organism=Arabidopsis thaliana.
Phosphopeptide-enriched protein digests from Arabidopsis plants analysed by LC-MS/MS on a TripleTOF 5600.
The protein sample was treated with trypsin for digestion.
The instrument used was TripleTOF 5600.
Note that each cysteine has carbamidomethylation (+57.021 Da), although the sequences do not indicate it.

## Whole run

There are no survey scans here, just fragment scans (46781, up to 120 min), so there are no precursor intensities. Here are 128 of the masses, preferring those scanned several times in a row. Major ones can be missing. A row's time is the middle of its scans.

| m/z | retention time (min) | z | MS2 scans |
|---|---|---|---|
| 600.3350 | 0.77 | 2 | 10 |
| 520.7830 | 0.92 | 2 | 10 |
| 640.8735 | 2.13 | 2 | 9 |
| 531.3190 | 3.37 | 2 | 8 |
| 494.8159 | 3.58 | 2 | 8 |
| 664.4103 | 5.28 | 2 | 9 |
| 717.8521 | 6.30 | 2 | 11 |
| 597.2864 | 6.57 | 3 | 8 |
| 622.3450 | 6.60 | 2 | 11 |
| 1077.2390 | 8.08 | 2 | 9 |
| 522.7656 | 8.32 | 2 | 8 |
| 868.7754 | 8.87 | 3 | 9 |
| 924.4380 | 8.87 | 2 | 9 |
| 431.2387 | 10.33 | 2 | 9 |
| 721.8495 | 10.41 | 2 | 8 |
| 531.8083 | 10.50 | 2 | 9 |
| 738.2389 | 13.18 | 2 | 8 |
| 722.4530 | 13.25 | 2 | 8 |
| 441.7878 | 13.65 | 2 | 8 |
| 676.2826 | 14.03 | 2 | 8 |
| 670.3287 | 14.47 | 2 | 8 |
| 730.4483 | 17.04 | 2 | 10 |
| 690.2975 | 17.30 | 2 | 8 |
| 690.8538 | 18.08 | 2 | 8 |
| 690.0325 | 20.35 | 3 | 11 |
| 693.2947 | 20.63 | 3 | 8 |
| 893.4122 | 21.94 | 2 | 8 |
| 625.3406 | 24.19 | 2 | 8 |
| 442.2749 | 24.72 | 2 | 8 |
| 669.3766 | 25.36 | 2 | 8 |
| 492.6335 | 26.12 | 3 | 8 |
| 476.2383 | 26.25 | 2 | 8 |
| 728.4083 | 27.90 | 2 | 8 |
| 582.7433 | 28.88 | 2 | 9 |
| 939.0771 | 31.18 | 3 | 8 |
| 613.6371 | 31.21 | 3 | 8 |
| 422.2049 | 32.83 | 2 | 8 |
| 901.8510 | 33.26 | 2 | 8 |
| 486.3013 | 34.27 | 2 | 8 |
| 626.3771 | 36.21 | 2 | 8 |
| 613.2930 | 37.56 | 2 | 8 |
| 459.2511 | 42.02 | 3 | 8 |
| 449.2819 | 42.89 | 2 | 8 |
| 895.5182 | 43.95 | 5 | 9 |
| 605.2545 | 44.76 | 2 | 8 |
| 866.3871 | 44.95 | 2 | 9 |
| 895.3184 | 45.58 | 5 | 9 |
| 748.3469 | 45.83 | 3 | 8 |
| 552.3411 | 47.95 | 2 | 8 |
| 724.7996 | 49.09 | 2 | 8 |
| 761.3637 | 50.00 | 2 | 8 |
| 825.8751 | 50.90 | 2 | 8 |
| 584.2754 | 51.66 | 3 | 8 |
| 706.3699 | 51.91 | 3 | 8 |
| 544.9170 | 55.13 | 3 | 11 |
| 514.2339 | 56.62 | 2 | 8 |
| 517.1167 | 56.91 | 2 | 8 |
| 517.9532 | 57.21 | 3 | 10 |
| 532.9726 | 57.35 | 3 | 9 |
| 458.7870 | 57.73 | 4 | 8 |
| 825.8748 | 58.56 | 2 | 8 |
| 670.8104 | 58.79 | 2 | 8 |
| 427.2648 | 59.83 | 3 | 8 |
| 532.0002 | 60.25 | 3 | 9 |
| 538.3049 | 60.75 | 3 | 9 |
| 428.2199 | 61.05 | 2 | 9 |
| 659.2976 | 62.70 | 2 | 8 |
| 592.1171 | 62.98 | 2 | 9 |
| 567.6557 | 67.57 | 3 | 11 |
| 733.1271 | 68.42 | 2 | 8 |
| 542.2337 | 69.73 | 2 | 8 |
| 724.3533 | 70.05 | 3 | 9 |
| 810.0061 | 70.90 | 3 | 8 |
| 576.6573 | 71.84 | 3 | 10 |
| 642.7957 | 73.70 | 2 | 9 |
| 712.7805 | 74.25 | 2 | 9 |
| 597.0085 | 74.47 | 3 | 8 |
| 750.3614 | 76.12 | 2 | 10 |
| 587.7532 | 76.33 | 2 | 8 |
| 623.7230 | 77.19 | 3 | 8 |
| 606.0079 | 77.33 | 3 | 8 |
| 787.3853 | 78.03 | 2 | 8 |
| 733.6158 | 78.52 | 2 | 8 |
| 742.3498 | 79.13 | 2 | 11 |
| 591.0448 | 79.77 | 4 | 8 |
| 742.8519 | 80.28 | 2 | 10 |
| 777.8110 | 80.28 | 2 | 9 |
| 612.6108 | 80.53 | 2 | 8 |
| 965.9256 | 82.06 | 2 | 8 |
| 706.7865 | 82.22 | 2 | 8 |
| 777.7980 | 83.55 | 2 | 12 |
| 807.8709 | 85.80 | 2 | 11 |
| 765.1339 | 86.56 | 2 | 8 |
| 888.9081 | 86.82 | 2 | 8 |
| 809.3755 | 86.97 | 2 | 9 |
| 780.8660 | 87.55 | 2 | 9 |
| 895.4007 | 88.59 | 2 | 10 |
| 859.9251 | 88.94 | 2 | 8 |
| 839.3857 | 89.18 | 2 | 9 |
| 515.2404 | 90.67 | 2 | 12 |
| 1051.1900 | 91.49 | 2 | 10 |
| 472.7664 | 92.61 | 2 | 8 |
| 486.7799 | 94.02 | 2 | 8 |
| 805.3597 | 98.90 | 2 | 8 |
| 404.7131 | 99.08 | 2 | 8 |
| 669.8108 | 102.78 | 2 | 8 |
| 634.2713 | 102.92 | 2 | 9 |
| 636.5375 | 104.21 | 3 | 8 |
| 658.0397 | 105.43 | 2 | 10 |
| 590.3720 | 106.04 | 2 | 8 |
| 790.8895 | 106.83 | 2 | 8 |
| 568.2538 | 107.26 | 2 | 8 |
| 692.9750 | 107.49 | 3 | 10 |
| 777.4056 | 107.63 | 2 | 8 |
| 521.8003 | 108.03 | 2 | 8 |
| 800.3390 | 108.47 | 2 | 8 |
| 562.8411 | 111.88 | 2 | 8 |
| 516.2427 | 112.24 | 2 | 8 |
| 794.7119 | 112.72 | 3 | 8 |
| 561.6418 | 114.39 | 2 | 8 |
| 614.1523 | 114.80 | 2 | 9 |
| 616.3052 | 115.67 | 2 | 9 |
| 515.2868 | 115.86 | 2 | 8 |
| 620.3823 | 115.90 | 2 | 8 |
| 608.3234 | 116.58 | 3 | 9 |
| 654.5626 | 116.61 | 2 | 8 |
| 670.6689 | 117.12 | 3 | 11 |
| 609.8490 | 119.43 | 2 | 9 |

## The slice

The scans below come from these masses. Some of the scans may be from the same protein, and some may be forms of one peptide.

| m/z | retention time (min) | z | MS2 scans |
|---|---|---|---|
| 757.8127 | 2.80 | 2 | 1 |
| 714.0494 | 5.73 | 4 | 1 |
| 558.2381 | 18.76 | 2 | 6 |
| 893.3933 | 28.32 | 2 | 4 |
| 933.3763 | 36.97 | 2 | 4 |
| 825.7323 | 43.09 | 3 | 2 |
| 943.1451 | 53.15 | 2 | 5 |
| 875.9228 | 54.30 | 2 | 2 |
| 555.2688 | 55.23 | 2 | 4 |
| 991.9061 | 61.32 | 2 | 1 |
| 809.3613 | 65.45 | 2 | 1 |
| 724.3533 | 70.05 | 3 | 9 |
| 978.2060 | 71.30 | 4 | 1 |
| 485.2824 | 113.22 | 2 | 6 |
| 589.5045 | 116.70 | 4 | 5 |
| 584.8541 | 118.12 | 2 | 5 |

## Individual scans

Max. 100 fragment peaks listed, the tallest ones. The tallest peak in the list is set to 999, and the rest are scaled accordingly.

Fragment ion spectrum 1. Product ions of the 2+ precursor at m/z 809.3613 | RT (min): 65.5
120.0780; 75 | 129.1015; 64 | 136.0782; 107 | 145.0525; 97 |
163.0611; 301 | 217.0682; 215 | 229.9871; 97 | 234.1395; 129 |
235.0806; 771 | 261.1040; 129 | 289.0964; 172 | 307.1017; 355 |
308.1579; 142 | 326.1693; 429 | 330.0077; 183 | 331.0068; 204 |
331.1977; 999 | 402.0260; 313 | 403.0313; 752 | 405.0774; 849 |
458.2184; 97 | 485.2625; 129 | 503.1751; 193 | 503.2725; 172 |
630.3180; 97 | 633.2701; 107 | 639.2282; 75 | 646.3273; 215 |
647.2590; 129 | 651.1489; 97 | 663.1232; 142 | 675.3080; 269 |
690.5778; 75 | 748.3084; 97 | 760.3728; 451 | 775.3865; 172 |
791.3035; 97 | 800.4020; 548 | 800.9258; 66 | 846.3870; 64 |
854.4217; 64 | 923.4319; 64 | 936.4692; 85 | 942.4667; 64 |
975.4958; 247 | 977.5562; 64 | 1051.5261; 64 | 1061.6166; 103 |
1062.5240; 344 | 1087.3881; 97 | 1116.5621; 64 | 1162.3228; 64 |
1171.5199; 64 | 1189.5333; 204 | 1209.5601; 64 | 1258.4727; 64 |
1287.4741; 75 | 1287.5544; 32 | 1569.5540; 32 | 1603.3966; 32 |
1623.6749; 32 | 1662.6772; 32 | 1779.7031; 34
Peak labels: 331.1977 y3 +PSK | 775.3865 y7 | 975.4958 y9 +SL | 1062.5240 y10 +S | 1209.5601 y11 +M[+15.9949] | 1087.3881 b10 | 129.1015 y1-H2O | 675.3080 y13-H3PO4++ | 1189.5333 b12-H3PO4 | 760.3728 precursor-H3PO4++
Best hit: GLAS[+79.9663]M[+15.9949]SSLEDSLPSK
Assignment confidence: very strong
Lower-ranked matches: none in contention
From: Protein OXIDATIVE STRESS 3 LIKE 4 (O3L4, Q8L9W8)

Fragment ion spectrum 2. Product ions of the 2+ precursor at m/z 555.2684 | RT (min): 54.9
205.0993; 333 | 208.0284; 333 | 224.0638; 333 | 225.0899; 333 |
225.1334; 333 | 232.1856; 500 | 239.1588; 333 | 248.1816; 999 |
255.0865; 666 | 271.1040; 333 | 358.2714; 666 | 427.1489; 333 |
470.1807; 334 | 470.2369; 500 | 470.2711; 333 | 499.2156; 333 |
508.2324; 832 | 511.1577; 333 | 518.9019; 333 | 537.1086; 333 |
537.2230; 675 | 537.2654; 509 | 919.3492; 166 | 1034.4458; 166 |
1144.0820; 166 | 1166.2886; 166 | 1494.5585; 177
Peak labels: -
Best hit: no peptide assigned

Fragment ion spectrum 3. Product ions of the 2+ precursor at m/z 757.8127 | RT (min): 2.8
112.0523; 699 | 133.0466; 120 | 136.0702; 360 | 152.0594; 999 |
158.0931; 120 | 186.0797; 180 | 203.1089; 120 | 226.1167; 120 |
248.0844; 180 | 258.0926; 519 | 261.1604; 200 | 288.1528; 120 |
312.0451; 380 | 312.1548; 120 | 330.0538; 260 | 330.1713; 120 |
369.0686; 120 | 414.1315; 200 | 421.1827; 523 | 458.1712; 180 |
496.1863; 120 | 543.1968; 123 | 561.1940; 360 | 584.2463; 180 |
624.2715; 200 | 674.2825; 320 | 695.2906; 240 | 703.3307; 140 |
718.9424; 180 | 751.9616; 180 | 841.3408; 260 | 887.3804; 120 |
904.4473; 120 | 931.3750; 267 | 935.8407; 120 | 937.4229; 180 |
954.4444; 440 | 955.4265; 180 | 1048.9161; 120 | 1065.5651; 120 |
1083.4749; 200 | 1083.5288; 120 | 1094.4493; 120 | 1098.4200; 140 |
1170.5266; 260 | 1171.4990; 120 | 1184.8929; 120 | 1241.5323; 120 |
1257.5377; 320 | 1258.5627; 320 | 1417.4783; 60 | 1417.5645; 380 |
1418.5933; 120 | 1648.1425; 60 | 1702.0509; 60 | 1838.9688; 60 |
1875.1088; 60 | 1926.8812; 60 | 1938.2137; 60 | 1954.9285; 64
Peak labels: 261.1604 y2 +NK | 421.1827 y3 +C | 584.2463 y4 +Y | 841.3408 y6 +EQ | 954.4444 y7 +L | 1083.4749 y8 +E | 1170.5266 y9 +S | 1257.5377 y10 +S | 1417.5645 y11 +C | 258.0926 b2 +PC | 561.1940 b5 +SSE | 674.2825 b6 +L | 931.3750 b8 +EQ | 1094.4493 b9 +Y | 695.2906 y5-NH3 | 937.4229 y7-NH3 | 543.1968 b5-H2O
Best hit: PCSSELEQYCNK
Assignment confidence: very strong
Lower-ranked matches: none in contention
From: Cinnamyl alcohol dehydrogenase 4 (CAD4, P48523)

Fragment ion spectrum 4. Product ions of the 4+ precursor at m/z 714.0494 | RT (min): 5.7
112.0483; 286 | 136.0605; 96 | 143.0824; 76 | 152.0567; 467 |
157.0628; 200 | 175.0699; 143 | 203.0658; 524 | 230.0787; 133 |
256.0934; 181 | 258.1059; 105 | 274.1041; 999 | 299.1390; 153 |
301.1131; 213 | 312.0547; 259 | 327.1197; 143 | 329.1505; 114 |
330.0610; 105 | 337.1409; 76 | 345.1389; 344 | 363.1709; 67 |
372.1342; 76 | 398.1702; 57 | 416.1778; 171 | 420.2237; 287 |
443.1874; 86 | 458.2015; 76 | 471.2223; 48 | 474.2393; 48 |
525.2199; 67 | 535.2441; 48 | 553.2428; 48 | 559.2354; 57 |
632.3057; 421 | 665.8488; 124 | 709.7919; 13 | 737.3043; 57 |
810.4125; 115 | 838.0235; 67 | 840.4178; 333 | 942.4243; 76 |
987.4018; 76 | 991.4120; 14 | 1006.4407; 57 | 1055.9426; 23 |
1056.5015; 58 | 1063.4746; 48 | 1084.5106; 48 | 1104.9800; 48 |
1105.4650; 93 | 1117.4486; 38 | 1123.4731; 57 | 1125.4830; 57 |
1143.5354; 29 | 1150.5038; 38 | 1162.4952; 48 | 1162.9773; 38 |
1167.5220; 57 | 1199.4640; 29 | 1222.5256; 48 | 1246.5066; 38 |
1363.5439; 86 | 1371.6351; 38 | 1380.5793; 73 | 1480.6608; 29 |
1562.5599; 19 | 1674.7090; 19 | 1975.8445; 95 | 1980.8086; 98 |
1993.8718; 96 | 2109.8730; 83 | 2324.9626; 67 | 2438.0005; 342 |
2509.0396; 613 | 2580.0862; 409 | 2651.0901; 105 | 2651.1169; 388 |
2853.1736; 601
Peak labels: 420.2237 y3 +WSK | 535.2441 y4 +D | 632.3057 y5 +P | 1199.4640 y10 | 1980.8086 y17 | 2109.8730 y18 +E | 1104.9800 y19++ +V | 1162.4952 y20++ +D | 2438.0005 y21 +N | 2509.0396 y22 +A | 2580.0862 y23 +A | 2651.0901 y24 +A | 203.0658 b2 +SD | 274.1041 b3 +A | 345.1389 b4 +A | 416.1778 b5 +A | 1371.6351 y12-H3PO4 | 1006.4407 y18-H3PO4++ | 1246.5066 y22-NH3++ | 256.0934 b3-H2O | 398.1702 b5-H2O | 175.0699 a2 | 709.7919 precursor-NH3++++ | 2853.1736 precursor | 143.0824 int(AA) | 230.0787 int(ND) | 301.1131 int(AND)
Best hit: SDAAANDVETSGEHNRPDTSS[+79.9663]PDWSK
Assignment confidence: weak
Lower-ranked matches: SDAAANDVETSGEHNRPDTS[+79.9663]SPDWSK, very weak; SDAAANDVETSGEHNRPDT[+79.9663]SSPDWSK, very weak
The doubt is over which residue is modified.
From: RNA-binding motif protein 25 (RBM25, Q8VY15)

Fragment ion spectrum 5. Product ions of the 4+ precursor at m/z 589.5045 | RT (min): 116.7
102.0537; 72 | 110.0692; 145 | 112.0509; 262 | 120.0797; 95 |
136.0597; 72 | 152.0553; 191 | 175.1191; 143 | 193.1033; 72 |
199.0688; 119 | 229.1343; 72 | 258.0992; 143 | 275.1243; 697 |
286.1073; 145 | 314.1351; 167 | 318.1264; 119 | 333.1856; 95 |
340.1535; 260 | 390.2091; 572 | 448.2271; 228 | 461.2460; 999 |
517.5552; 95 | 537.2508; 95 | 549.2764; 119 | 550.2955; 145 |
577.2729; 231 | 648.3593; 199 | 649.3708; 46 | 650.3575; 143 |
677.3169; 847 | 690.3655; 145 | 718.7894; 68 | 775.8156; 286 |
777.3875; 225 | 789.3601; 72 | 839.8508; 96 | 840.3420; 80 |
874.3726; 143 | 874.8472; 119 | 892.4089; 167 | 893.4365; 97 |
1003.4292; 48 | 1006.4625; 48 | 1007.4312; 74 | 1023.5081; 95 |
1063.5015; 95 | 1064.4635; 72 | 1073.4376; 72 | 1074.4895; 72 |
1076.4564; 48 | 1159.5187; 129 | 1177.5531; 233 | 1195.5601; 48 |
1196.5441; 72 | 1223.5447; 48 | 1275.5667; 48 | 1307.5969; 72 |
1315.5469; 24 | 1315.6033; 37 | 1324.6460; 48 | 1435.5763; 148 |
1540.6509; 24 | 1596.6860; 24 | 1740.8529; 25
Peak labels: 175.1191 y1 +R | 333.1856 y3 +SA | 390.2091 y4 +G | 461.2460 y5 +A | 677.3169 y7 +SE | 275.1243 b2 +HH | 1435.5763 b12 | 775.8156 b13++ +D | 839.8508 b14++ +Q | 448.2271 b7-H3PO4++ | 1073.4376 b8-NH3 | 874.8472 b15-NH3++ | 102.0537 immonium E | 110.0692 immonium H | 120.0797 immonium F
Best hit: HHT[+79.9663]FSFRPSSGNDQSEAGSAR
Assignment confidence: very weak
Lower-ranked matches: HHTFSFRPSS[+79.9663]GNDQSEAGSAR, very weak; HHTFS[+79.9663]FRPSSGNDQSEAGSAR, very weak; HHTFSFRPS[+79.9663]SGNDQSEAGSAR, very weak
The doubt is over which residue is modified.
From: Dormancy-associated protein homolog 3 (At1g56220, Q8LD26)

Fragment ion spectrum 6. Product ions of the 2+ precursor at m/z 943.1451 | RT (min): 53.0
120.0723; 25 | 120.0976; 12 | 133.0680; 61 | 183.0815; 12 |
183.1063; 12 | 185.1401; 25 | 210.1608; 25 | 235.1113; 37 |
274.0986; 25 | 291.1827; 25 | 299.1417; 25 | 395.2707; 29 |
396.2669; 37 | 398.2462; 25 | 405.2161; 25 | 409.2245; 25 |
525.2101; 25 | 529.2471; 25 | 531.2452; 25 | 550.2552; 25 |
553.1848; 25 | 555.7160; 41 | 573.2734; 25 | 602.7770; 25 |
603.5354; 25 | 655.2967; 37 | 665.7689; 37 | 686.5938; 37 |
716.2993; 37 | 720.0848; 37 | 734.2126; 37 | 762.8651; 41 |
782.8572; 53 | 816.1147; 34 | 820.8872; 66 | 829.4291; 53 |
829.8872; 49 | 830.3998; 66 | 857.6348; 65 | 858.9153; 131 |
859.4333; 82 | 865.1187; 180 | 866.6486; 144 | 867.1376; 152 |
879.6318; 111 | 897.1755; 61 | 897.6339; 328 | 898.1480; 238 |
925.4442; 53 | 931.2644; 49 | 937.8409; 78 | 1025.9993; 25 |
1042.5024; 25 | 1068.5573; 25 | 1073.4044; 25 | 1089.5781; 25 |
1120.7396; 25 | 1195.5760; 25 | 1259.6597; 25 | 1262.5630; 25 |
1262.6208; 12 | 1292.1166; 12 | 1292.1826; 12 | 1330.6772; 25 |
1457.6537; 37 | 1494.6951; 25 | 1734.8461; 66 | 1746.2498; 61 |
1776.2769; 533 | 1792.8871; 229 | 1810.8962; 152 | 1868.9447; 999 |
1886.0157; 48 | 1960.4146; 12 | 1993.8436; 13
Peak labels: -
Best hit: no peptide assigned

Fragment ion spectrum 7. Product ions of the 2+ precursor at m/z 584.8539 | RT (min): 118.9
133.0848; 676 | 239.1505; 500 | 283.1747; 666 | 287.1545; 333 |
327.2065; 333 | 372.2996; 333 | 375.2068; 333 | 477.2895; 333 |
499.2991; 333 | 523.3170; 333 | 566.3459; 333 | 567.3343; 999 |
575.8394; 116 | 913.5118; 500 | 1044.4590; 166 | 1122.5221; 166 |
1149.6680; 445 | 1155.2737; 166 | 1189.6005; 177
Peak labels: -
Best hit: no confident match

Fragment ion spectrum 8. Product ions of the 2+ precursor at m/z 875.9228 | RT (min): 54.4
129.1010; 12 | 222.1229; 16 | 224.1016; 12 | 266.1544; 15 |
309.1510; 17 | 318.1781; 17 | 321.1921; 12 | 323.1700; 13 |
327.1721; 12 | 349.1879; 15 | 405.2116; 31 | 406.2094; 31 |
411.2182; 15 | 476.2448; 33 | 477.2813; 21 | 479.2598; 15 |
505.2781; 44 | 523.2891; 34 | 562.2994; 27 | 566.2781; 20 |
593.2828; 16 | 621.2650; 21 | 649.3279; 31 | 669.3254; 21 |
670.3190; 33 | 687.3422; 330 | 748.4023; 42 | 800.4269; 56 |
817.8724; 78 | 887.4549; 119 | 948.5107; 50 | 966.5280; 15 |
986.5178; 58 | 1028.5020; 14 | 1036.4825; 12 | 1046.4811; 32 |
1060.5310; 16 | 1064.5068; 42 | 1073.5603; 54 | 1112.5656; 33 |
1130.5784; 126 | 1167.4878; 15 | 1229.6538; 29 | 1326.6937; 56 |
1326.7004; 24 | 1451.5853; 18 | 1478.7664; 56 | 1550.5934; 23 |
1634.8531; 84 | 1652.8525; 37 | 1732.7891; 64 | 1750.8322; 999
Peak labels: 318.1781 y3 +NGK | 405.2116 y4 +S | 476.2448 y5 +A | 687.3422 y7 +PN | 800.4269 y8 +L | 887.4549 y9 +S | 986.5178 y10 +V | 1073.5603 y11 +S | 1130.5784 y12 +G | 1229.6538 y13 +V | 1326.7004 y14 +P | 621.2650 b6 | 1064.5068 b11 | 669.3254 y7-H2O | 670.3190 y7-NH3 | 1112.5656 y12-H2O | 327.1721 b4-H3PO4 | 523.2891 b6-H3PO4 | 966.5280 b11-H3PO4 | 1046.4811 b11-H2O | 129.1010 a2 | 1750.8322 precursor
Best hit: GVTS[+79.9663]PVGSVSLPNASNGK
Assignment confidence: strong
Lower-ranked matches: GVT[+79.9663]SPVGSVSLPNASNGK, very weak
The doubt is over which residue is modified.
From: Protein CLMP1 (CLMP1, O48802)

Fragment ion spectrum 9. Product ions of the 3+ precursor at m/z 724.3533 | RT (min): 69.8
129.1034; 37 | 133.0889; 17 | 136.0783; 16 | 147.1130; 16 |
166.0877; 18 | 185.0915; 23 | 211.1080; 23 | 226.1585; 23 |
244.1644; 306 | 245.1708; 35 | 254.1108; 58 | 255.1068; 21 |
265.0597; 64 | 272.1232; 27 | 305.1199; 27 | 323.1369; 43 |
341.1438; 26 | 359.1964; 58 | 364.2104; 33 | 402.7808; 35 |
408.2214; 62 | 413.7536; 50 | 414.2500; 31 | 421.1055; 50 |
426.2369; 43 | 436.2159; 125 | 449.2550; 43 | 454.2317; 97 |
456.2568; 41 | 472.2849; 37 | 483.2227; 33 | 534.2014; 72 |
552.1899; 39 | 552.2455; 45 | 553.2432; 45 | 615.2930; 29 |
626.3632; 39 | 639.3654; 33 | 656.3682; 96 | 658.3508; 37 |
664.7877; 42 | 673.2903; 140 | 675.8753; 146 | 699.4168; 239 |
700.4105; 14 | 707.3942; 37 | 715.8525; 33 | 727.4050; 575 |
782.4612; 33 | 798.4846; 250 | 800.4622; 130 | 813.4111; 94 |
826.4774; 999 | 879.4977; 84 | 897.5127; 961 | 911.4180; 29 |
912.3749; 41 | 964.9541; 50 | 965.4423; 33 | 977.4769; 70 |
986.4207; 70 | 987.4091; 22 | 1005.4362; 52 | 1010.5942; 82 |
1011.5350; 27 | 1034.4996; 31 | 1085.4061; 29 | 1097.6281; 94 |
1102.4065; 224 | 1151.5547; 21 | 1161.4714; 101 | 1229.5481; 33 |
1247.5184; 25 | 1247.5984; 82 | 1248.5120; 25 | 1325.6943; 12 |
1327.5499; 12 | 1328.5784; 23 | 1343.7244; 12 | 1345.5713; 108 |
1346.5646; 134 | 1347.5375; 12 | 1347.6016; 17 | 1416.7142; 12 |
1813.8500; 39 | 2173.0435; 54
Peak labels: 147.1130 y1 +K | 244.1644 y2 +P | 359.1964 y3 +D | 472.2849 y4 +L | 1161.4714 y10 | 1248.5120 y11 +S | 1345.5713 y12 +P | 673.2903 y12++ | 456.2568 b4 | 656.3682 b6 +LS | 727.4050 b7 +A | 364.2104 b7++ | 826.4774 b8 +V | 129.1034 y1-H2O | 813.4111 y8-H3PO4 | 1247.5984 y12-H3PO4 | 1327.5499 y12-H2O | 1416.7142 b14-H3PO4 | 699.4168 a7 | 798.4846 a8 | 272.1232 int(PSS) | 454.2317 int(QLDP) | 136.0783 immonium Y | 1346.5646 y12 13C
Best hit: GRLELSAVPSSYS[+79.9663]SGQLDPK
Assignment confidence: weak
Lower-ranked matches: GRLELSAVPSSYSS[+79.9663]GQLDPK, very weak; GRLELSAVPSSY[+79.9663]SSGQLDPK, very weak; GRLELSAVPSS[+79.9663]YSSGQLDPK, very weak
The doubt is over which residue is modified.
From: glucose-6-phosphate 1-epimerase (At5g57330, A0A178UC08)

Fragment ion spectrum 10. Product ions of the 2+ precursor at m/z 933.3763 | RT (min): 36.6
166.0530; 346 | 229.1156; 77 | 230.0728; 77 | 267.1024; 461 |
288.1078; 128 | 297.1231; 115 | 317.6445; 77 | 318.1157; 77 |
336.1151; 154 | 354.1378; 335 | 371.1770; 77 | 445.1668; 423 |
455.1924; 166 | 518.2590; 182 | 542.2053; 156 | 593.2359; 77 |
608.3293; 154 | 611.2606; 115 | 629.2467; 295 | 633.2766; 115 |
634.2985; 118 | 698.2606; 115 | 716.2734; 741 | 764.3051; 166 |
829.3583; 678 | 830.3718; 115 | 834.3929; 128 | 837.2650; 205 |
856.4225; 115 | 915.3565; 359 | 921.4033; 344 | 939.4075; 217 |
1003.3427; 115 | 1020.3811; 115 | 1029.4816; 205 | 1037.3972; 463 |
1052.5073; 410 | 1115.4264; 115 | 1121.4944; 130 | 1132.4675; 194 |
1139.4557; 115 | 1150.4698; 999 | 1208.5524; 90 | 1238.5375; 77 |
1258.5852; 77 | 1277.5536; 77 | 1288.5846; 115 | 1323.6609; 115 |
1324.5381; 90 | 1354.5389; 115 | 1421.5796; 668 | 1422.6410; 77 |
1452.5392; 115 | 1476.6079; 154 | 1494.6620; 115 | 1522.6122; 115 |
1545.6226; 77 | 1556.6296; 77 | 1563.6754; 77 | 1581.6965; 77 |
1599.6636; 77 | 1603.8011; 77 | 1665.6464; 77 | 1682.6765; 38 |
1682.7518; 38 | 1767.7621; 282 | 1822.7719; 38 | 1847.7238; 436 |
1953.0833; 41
Peak labels: 166.0530 y1 +M[+15.9949] | 267.1024 y2 +T | 354.1378 y3 +S | 542.2053 y5 +ST | 629.2467 y6 +S | 716.2734 y7 +S | 829.3583 y8 +I | 1029.4816 y10 +SI | 1421.5796 y13 +PS[+79.9663]Q | 1522.6122 y14 +T | 230.0728 b2 +DN | 445.1668 b4 +NT | 837.2650 b7 +PS[+79.9663]Q | 1037.3972 b9 +SI | 1150.4698 b10 +I | 1324.5381 b12 +SS | 1599.6636 b15 +STS | 698.2606 y7-H2O | 939.4075 b9-H3PO4 | 1020.3811 b9-NH3 | 1052.5073 b10-H3PO4 | 1132.4675 b10-H2O | 1682.6765 b16-H2O | 593.2359 int(PS[+79.9663]QSI)
Best hit: DNNTPS[+79.9663]QSIISSSTSTM[+15.9949]
Assignment confidence: moderate
Lower-ranked matches: DNNTPSQS[+79.9663]IISSSTSTM[+15.9949], very weak; DNNT[+79.9663]PSQSIISSSTSTM[+15.9949], very weak
The doubt is over which residue is modified.
From: 26S proteasome non-ATPase regulatory subunit 3 homolog A (RPN3A, Q9LNU4)

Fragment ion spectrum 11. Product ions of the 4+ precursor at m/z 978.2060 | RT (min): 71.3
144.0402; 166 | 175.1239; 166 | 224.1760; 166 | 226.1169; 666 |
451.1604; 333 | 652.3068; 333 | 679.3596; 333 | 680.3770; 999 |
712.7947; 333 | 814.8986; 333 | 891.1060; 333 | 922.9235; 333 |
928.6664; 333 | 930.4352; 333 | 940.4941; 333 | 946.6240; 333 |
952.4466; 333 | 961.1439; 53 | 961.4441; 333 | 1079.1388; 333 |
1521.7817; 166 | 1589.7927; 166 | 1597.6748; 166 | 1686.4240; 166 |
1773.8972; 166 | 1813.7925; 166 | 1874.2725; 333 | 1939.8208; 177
Peak labels: -
Best hit: no confident match

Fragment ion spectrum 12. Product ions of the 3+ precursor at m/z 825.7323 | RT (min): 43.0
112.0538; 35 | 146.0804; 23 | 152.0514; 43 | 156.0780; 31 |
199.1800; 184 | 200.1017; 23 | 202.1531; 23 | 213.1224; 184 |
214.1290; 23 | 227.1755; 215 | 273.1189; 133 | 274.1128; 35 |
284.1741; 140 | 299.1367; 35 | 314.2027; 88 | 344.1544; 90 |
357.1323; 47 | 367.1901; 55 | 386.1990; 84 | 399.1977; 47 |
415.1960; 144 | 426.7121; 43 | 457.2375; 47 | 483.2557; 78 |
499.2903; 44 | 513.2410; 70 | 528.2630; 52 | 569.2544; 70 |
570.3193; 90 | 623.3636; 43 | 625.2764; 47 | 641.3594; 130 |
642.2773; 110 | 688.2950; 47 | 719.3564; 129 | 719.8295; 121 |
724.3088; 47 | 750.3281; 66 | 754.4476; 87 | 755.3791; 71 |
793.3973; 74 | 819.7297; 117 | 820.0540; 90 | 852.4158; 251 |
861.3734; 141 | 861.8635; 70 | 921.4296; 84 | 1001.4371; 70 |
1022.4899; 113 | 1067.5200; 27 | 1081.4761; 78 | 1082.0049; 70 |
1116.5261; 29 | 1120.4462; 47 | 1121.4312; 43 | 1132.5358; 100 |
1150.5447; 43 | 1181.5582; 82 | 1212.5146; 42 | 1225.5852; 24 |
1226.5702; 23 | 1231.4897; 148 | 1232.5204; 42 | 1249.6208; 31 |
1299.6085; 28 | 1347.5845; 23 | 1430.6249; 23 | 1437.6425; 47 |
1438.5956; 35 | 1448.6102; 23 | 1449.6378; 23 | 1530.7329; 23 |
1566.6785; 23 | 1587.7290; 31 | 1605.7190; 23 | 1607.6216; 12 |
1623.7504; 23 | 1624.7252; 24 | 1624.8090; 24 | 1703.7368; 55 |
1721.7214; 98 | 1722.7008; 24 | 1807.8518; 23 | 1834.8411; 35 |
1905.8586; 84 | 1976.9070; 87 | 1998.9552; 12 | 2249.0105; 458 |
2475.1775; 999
Peak labels: 284.1741 y2 +HK | 399.1977 y3 +D | 200.1017 y3++ | 513.2410 y4 +N | 642.2773 y5 +E | 755.3791 y6 +I | 852.4158 y7 +P | 426.7121 y7++ | 1120.4462 y9 +TS[+79.9663] | 1347.5845 y11 +VQ | 1721.7214 y15 | 861.3734 y15++ | 1834.8411 y16 +I | 1905.8586 y17 +A | 1976.9070 y18 +A | 1081.4761 y20++ +GQ | 2249.0105 y21 +S | 1181.5582 y22++ +L | 227.1755 b2 +IL | 314.2027 b3 +S | 499.2903 b5 +GQ | 570.3193 b6 +A | 641.3594 b7 +A | 754.4476 b8 +I | 1623.7504 b16 | 921.4296 y8-H3PO4 | 1022.4899 y9-H3PO4 | 1150.5447 y10-H3PO4 | 1231.4897 y10-NH3 | 1249.6208 y11-H3PO4 | 1430.6249 y12-H2O | 1703.7368 y15-H2O | 1807.8518 y17-H3PO4 | 623.3636 b7-H2O | 199.1800 a2 | 819.7297 precursor-H2O+++ | 820.0540 precursor-NH3+++ | 2475.1775 precursor | 273.1189 int(SGQ) | 344.1544 int(SGQA) | 569.2544 int(PIEND)
Best hit: ILSGQAAIGSETVQTS[+79.9663]PIENDHK
Assignment confidence: strong
Lower-ranked matches: none in contention
From: RNA-binding motif protein 25 (RBM25, Q8VY15)

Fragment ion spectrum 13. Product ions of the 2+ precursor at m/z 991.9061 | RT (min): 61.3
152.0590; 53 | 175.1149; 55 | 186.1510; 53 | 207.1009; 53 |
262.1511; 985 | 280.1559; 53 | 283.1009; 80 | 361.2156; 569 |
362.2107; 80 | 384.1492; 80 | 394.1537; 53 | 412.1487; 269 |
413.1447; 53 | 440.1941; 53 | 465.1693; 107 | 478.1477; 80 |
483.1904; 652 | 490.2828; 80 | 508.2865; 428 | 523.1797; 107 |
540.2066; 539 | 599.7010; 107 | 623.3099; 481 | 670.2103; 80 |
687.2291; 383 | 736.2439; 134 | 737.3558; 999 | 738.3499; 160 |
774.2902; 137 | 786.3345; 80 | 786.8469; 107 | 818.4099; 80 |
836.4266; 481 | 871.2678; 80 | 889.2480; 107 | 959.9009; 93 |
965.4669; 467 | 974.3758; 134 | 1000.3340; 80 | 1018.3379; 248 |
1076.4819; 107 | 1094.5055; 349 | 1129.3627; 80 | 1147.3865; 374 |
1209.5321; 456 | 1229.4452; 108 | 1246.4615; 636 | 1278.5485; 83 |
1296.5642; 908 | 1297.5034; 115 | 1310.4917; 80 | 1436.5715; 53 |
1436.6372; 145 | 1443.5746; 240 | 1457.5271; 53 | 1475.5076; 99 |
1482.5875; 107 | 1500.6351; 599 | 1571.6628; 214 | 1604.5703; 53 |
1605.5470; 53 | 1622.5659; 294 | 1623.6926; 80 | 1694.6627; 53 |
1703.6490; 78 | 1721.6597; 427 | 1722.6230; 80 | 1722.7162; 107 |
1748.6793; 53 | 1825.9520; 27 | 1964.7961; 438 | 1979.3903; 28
Peak labels: 262.1511 y2 +SR | 361.2156 y3 +V | 508.2865 y4 +F | 623.3099 y5 +D | 737.3558 y6 +N | 836.4266 y7 +V | 965.4669 y8 +E | 1094.5055 y9 +E | 1209.5321 y10 +D | 1296.5642 y11 +S | 1500.6351 y13 +GM[+15.9949] | 1571.6628 y14 +A | 786.3345 y14++ | 412.1487 b4 | 483.1904 b5 +A | 540.2066 b6 +G | 687.2291 b7 +M[+15.9949] | 1018.3379 b10 +SDE | 1147.3865 b11 +E | 1246.4615 b12 +V | 1475.5076 b14 +ND | 1622.5659 b15 +F | 1721.6597 b16 +V | 490.2828 y4-H2O | 818.4099 y7-H2O | 1076.4819 y9-H2O | 1278.5485 y11-H2O | 1482.5875 y13-H2O | 465.1693 b5-H2O | 523.1797 b6-NH3 | 670.2103 b7-NH3 | 1000.3340 b10-H2O | 1129.3627 b11-H2O | 1229.4452 b12-NH3 | 1457.5271 b14-H2O | 1604.5703 b15-H2O | 1605.5470 b15-NH3 | 1703.6490 b16-H2O | 384.1492 a4 | 959.9009 precursor-CH4SO++
Best hit: [-17.0265]-QDGQAGM[+15.9949]SDEEVNDFVSR
Assignment confidence: very strong
Lower-ranked matches: none in contention
From: D-glycerate 3-kinase, chloroplastic (GLYK, Q944I4)

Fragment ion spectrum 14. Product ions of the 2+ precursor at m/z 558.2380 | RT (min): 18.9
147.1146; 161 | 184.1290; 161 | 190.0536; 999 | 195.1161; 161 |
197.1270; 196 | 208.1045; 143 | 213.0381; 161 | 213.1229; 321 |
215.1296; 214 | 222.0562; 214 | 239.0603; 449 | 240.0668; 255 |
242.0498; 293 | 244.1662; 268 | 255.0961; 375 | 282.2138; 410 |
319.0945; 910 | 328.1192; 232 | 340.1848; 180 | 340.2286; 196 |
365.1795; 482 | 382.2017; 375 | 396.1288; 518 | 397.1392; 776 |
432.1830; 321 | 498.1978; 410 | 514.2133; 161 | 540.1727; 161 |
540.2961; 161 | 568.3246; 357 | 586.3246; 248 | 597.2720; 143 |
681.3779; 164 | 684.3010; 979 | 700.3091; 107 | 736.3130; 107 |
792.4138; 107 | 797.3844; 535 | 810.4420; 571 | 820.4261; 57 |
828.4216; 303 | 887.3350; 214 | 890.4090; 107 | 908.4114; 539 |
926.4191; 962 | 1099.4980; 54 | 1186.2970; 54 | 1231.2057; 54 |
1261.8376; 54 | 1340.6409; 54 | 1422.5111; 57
Peak labels: 147.1146 y1 +K | 244.1662 y2 +P | 498.1978 y4 +SS[+79.9663] | 597.2720 y5 +V | 684.3010 y6 +S | 797.3844 y7 +L | 926.4191 y8 +E | 190.0536 b1 +[+42.0106]-M[+15.9949] | 319.0945 b2 +E | 432.1830 b3 +L | 586.3246 y6-H3PO4 | 908.4114 y8-H2O
Best hit: [+42.0106]-M[+15.9949]ELSVSS[+79.9663]PK
Assignment confidence: strong
Lower-ranked matches: [+42.0106]-M[+15.9949]ELSVS[+79.9663]SPK, very weak
The doubt is over which residue is modified.
From: Zinc finger CCCH domain-containing protein 41 (At3g27700, Q9LVX1)

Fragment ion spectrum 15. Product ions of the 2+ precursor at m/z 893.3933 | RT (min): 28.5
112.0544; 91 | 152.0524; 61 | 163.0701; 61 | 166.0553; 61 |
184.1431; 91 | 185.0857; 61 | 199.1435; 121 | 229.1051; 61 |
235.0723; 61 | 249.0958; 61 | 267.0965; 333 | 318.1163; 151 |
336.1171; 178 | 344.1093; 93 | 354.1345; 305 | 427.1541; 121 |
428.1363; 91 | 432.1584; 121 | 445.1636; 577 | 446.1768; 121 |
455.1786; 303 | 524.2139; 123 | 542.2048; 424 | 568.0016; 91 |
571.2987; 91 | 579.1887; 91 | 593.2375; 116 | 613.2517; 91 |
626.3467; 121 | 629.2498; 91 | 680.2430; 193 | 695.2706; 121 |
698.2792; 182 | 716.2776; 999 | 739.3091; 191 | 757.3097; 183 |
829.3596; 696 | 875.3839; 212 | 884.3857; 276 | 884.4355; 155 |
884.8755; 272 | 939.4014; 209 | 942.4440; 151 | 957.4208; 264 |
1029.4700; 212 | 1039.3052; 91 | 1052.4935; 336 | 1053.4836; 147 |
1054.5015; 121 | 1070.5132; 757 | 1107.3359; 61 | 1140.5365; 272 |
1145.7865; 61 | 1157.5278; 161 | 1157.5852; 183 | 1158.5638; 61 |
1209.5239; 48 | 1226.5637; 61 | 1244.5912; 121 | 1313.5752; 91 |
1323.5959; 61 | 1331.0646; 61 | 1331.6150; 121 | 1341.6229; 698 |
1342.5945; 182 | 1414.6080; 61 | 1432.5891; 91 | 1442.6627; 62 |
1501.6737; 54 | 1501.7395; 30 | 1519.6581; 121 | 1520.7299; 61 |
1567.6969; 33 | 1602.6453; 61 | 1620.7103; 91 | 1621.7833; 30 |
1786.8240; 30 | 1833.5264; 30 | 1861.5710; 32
Peak labels: 166.0553 y1 +M[+15.9949] | 267.0965 y2 +T | 354.1345 y3 +S | 455.1786 y4 +T | 542.2048 y5 +S | 716.2776 y7 +SS | 829.3596 y8 +I | 942.4440 y9 +I | 1029.4700 y10 +S | 1341.6229 y13 +PSQ | 1442.6627 y14 +T | 445.1636 b4 | 629.2498 b6 +PS | 757.3097 b7 +Q | 957.4208 b9 +SI | 1070.5132 b10 +I | 1157.5278 b11 +S | 1244.5912 b12 +S | 1331.6150 b13 +S | 1519.6581 b15 +TS | 1620.7103 b16 +T | 336.1171 y3-H2O | 698.2792 y7-H2O | 1323.5959 y13-H2O | 427.1541 b4-H2O | 428.1363 b4-NH3 | 524.2139 b5-H2O | 739.3091 b7-H2O | 939.4014 b9-H2O | 1052.4935 b10-H2O | 1053.4836 b10-NH3 | 1140.5365 b11-NH3 | 1226.5637 b12-H2O | 1313.5752 b13-H2O | 1501.6737 b15-H2O | 884.3857 precursor-H2O++ | 884.8755 precursor-NH3++ | 626.3467 int(PSQSII)
Best hit: DNNTPSQSIISSSTSTM[+15.9949]
Assignment confidence: very strong
Lower-ranked matches: none in contention
From: 26S proteasome non-ATPase regulatory subunit 3 homolog A (RPN3A, Q9LNU4)

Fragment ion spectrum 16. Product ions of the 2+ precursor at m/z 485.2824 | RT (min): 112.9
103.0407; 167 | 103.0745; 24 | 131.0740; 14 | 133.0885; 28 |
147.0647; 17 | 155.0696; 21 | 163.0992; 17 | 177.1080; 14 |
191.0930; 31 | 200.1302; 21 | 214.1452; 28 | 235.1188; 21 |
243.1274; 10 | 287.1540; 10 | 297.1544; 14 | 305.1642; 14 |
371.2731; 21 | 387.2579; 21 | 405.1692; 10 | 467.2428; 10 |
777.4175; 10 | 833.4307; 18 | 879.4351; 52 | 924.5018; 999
Peak labels: -
Best hit: none found

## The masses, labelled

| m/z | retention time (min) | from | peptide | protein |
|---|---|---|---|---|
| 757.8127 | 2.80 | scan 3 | PCSSELEQYCNK | CAD4 |
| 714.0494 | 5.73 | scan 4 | SDAAANDVETSGEHNRPDTSS[+79.9663]PDWSK (site uncertain) | RBM25 |
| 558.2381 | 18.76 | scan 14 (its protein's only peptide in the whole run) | [+42.0106]-M[+15.9949]ELSVSS[+79.9663]PK (site uncertain) | At3g27700 (rests on one peptide) |
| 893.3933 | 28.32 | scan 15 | DNNTPSQSIISSSTSTM[+15.9949] | RPN3A |
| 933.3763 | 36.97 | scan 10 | DNNTPS[+79.9663]QSIISSSTSTM[+15.9949] (site uncertain) | RPN3A |
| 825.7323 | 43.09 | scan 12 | ILSGQAAIGSETVQTS[+79.9663]PIENDHK | RBM25 |
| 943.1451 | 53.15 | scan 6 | unassigned | - |
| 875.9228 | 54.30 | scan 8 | GVTS[+79.9663]PVGSVSLPNASNGK (site uncertain) | CLMP1 |
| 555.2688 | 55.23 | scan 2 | unassigned | - |
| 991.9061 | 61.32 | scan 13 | [-17.0265]-QDGQAGM[+15.9949]SDEEVNDFVSR | GLYK |
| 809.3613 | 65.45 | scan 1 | GLAS[+79.9663]M[+15.9949]SSLEDSLPSK | O3L4 |
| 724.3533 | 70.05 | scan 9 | GRLELSAVPSSYS[+79.9663]SGQLDPK (site uncertain) | glucose-6-phosphate 1-epimerase (A0A178UC08) |
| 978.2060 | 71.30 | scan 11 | unassigned | - |
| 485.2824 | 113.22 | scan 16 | unassigned | - |
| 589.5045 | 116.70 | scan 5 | HHT[+79.9663]FSFRPSSGNDQSEAGSAR (site uncertain) | At1g56220 |
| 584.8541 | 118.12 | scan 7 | unassigned | - |

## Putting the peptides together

- Scans 4 and 12: 2 peptides of RNA-binding motif protein 25 (RBM25, Q8VY15). These scans cover residues 407-432 and 582-604 of its 899 residues.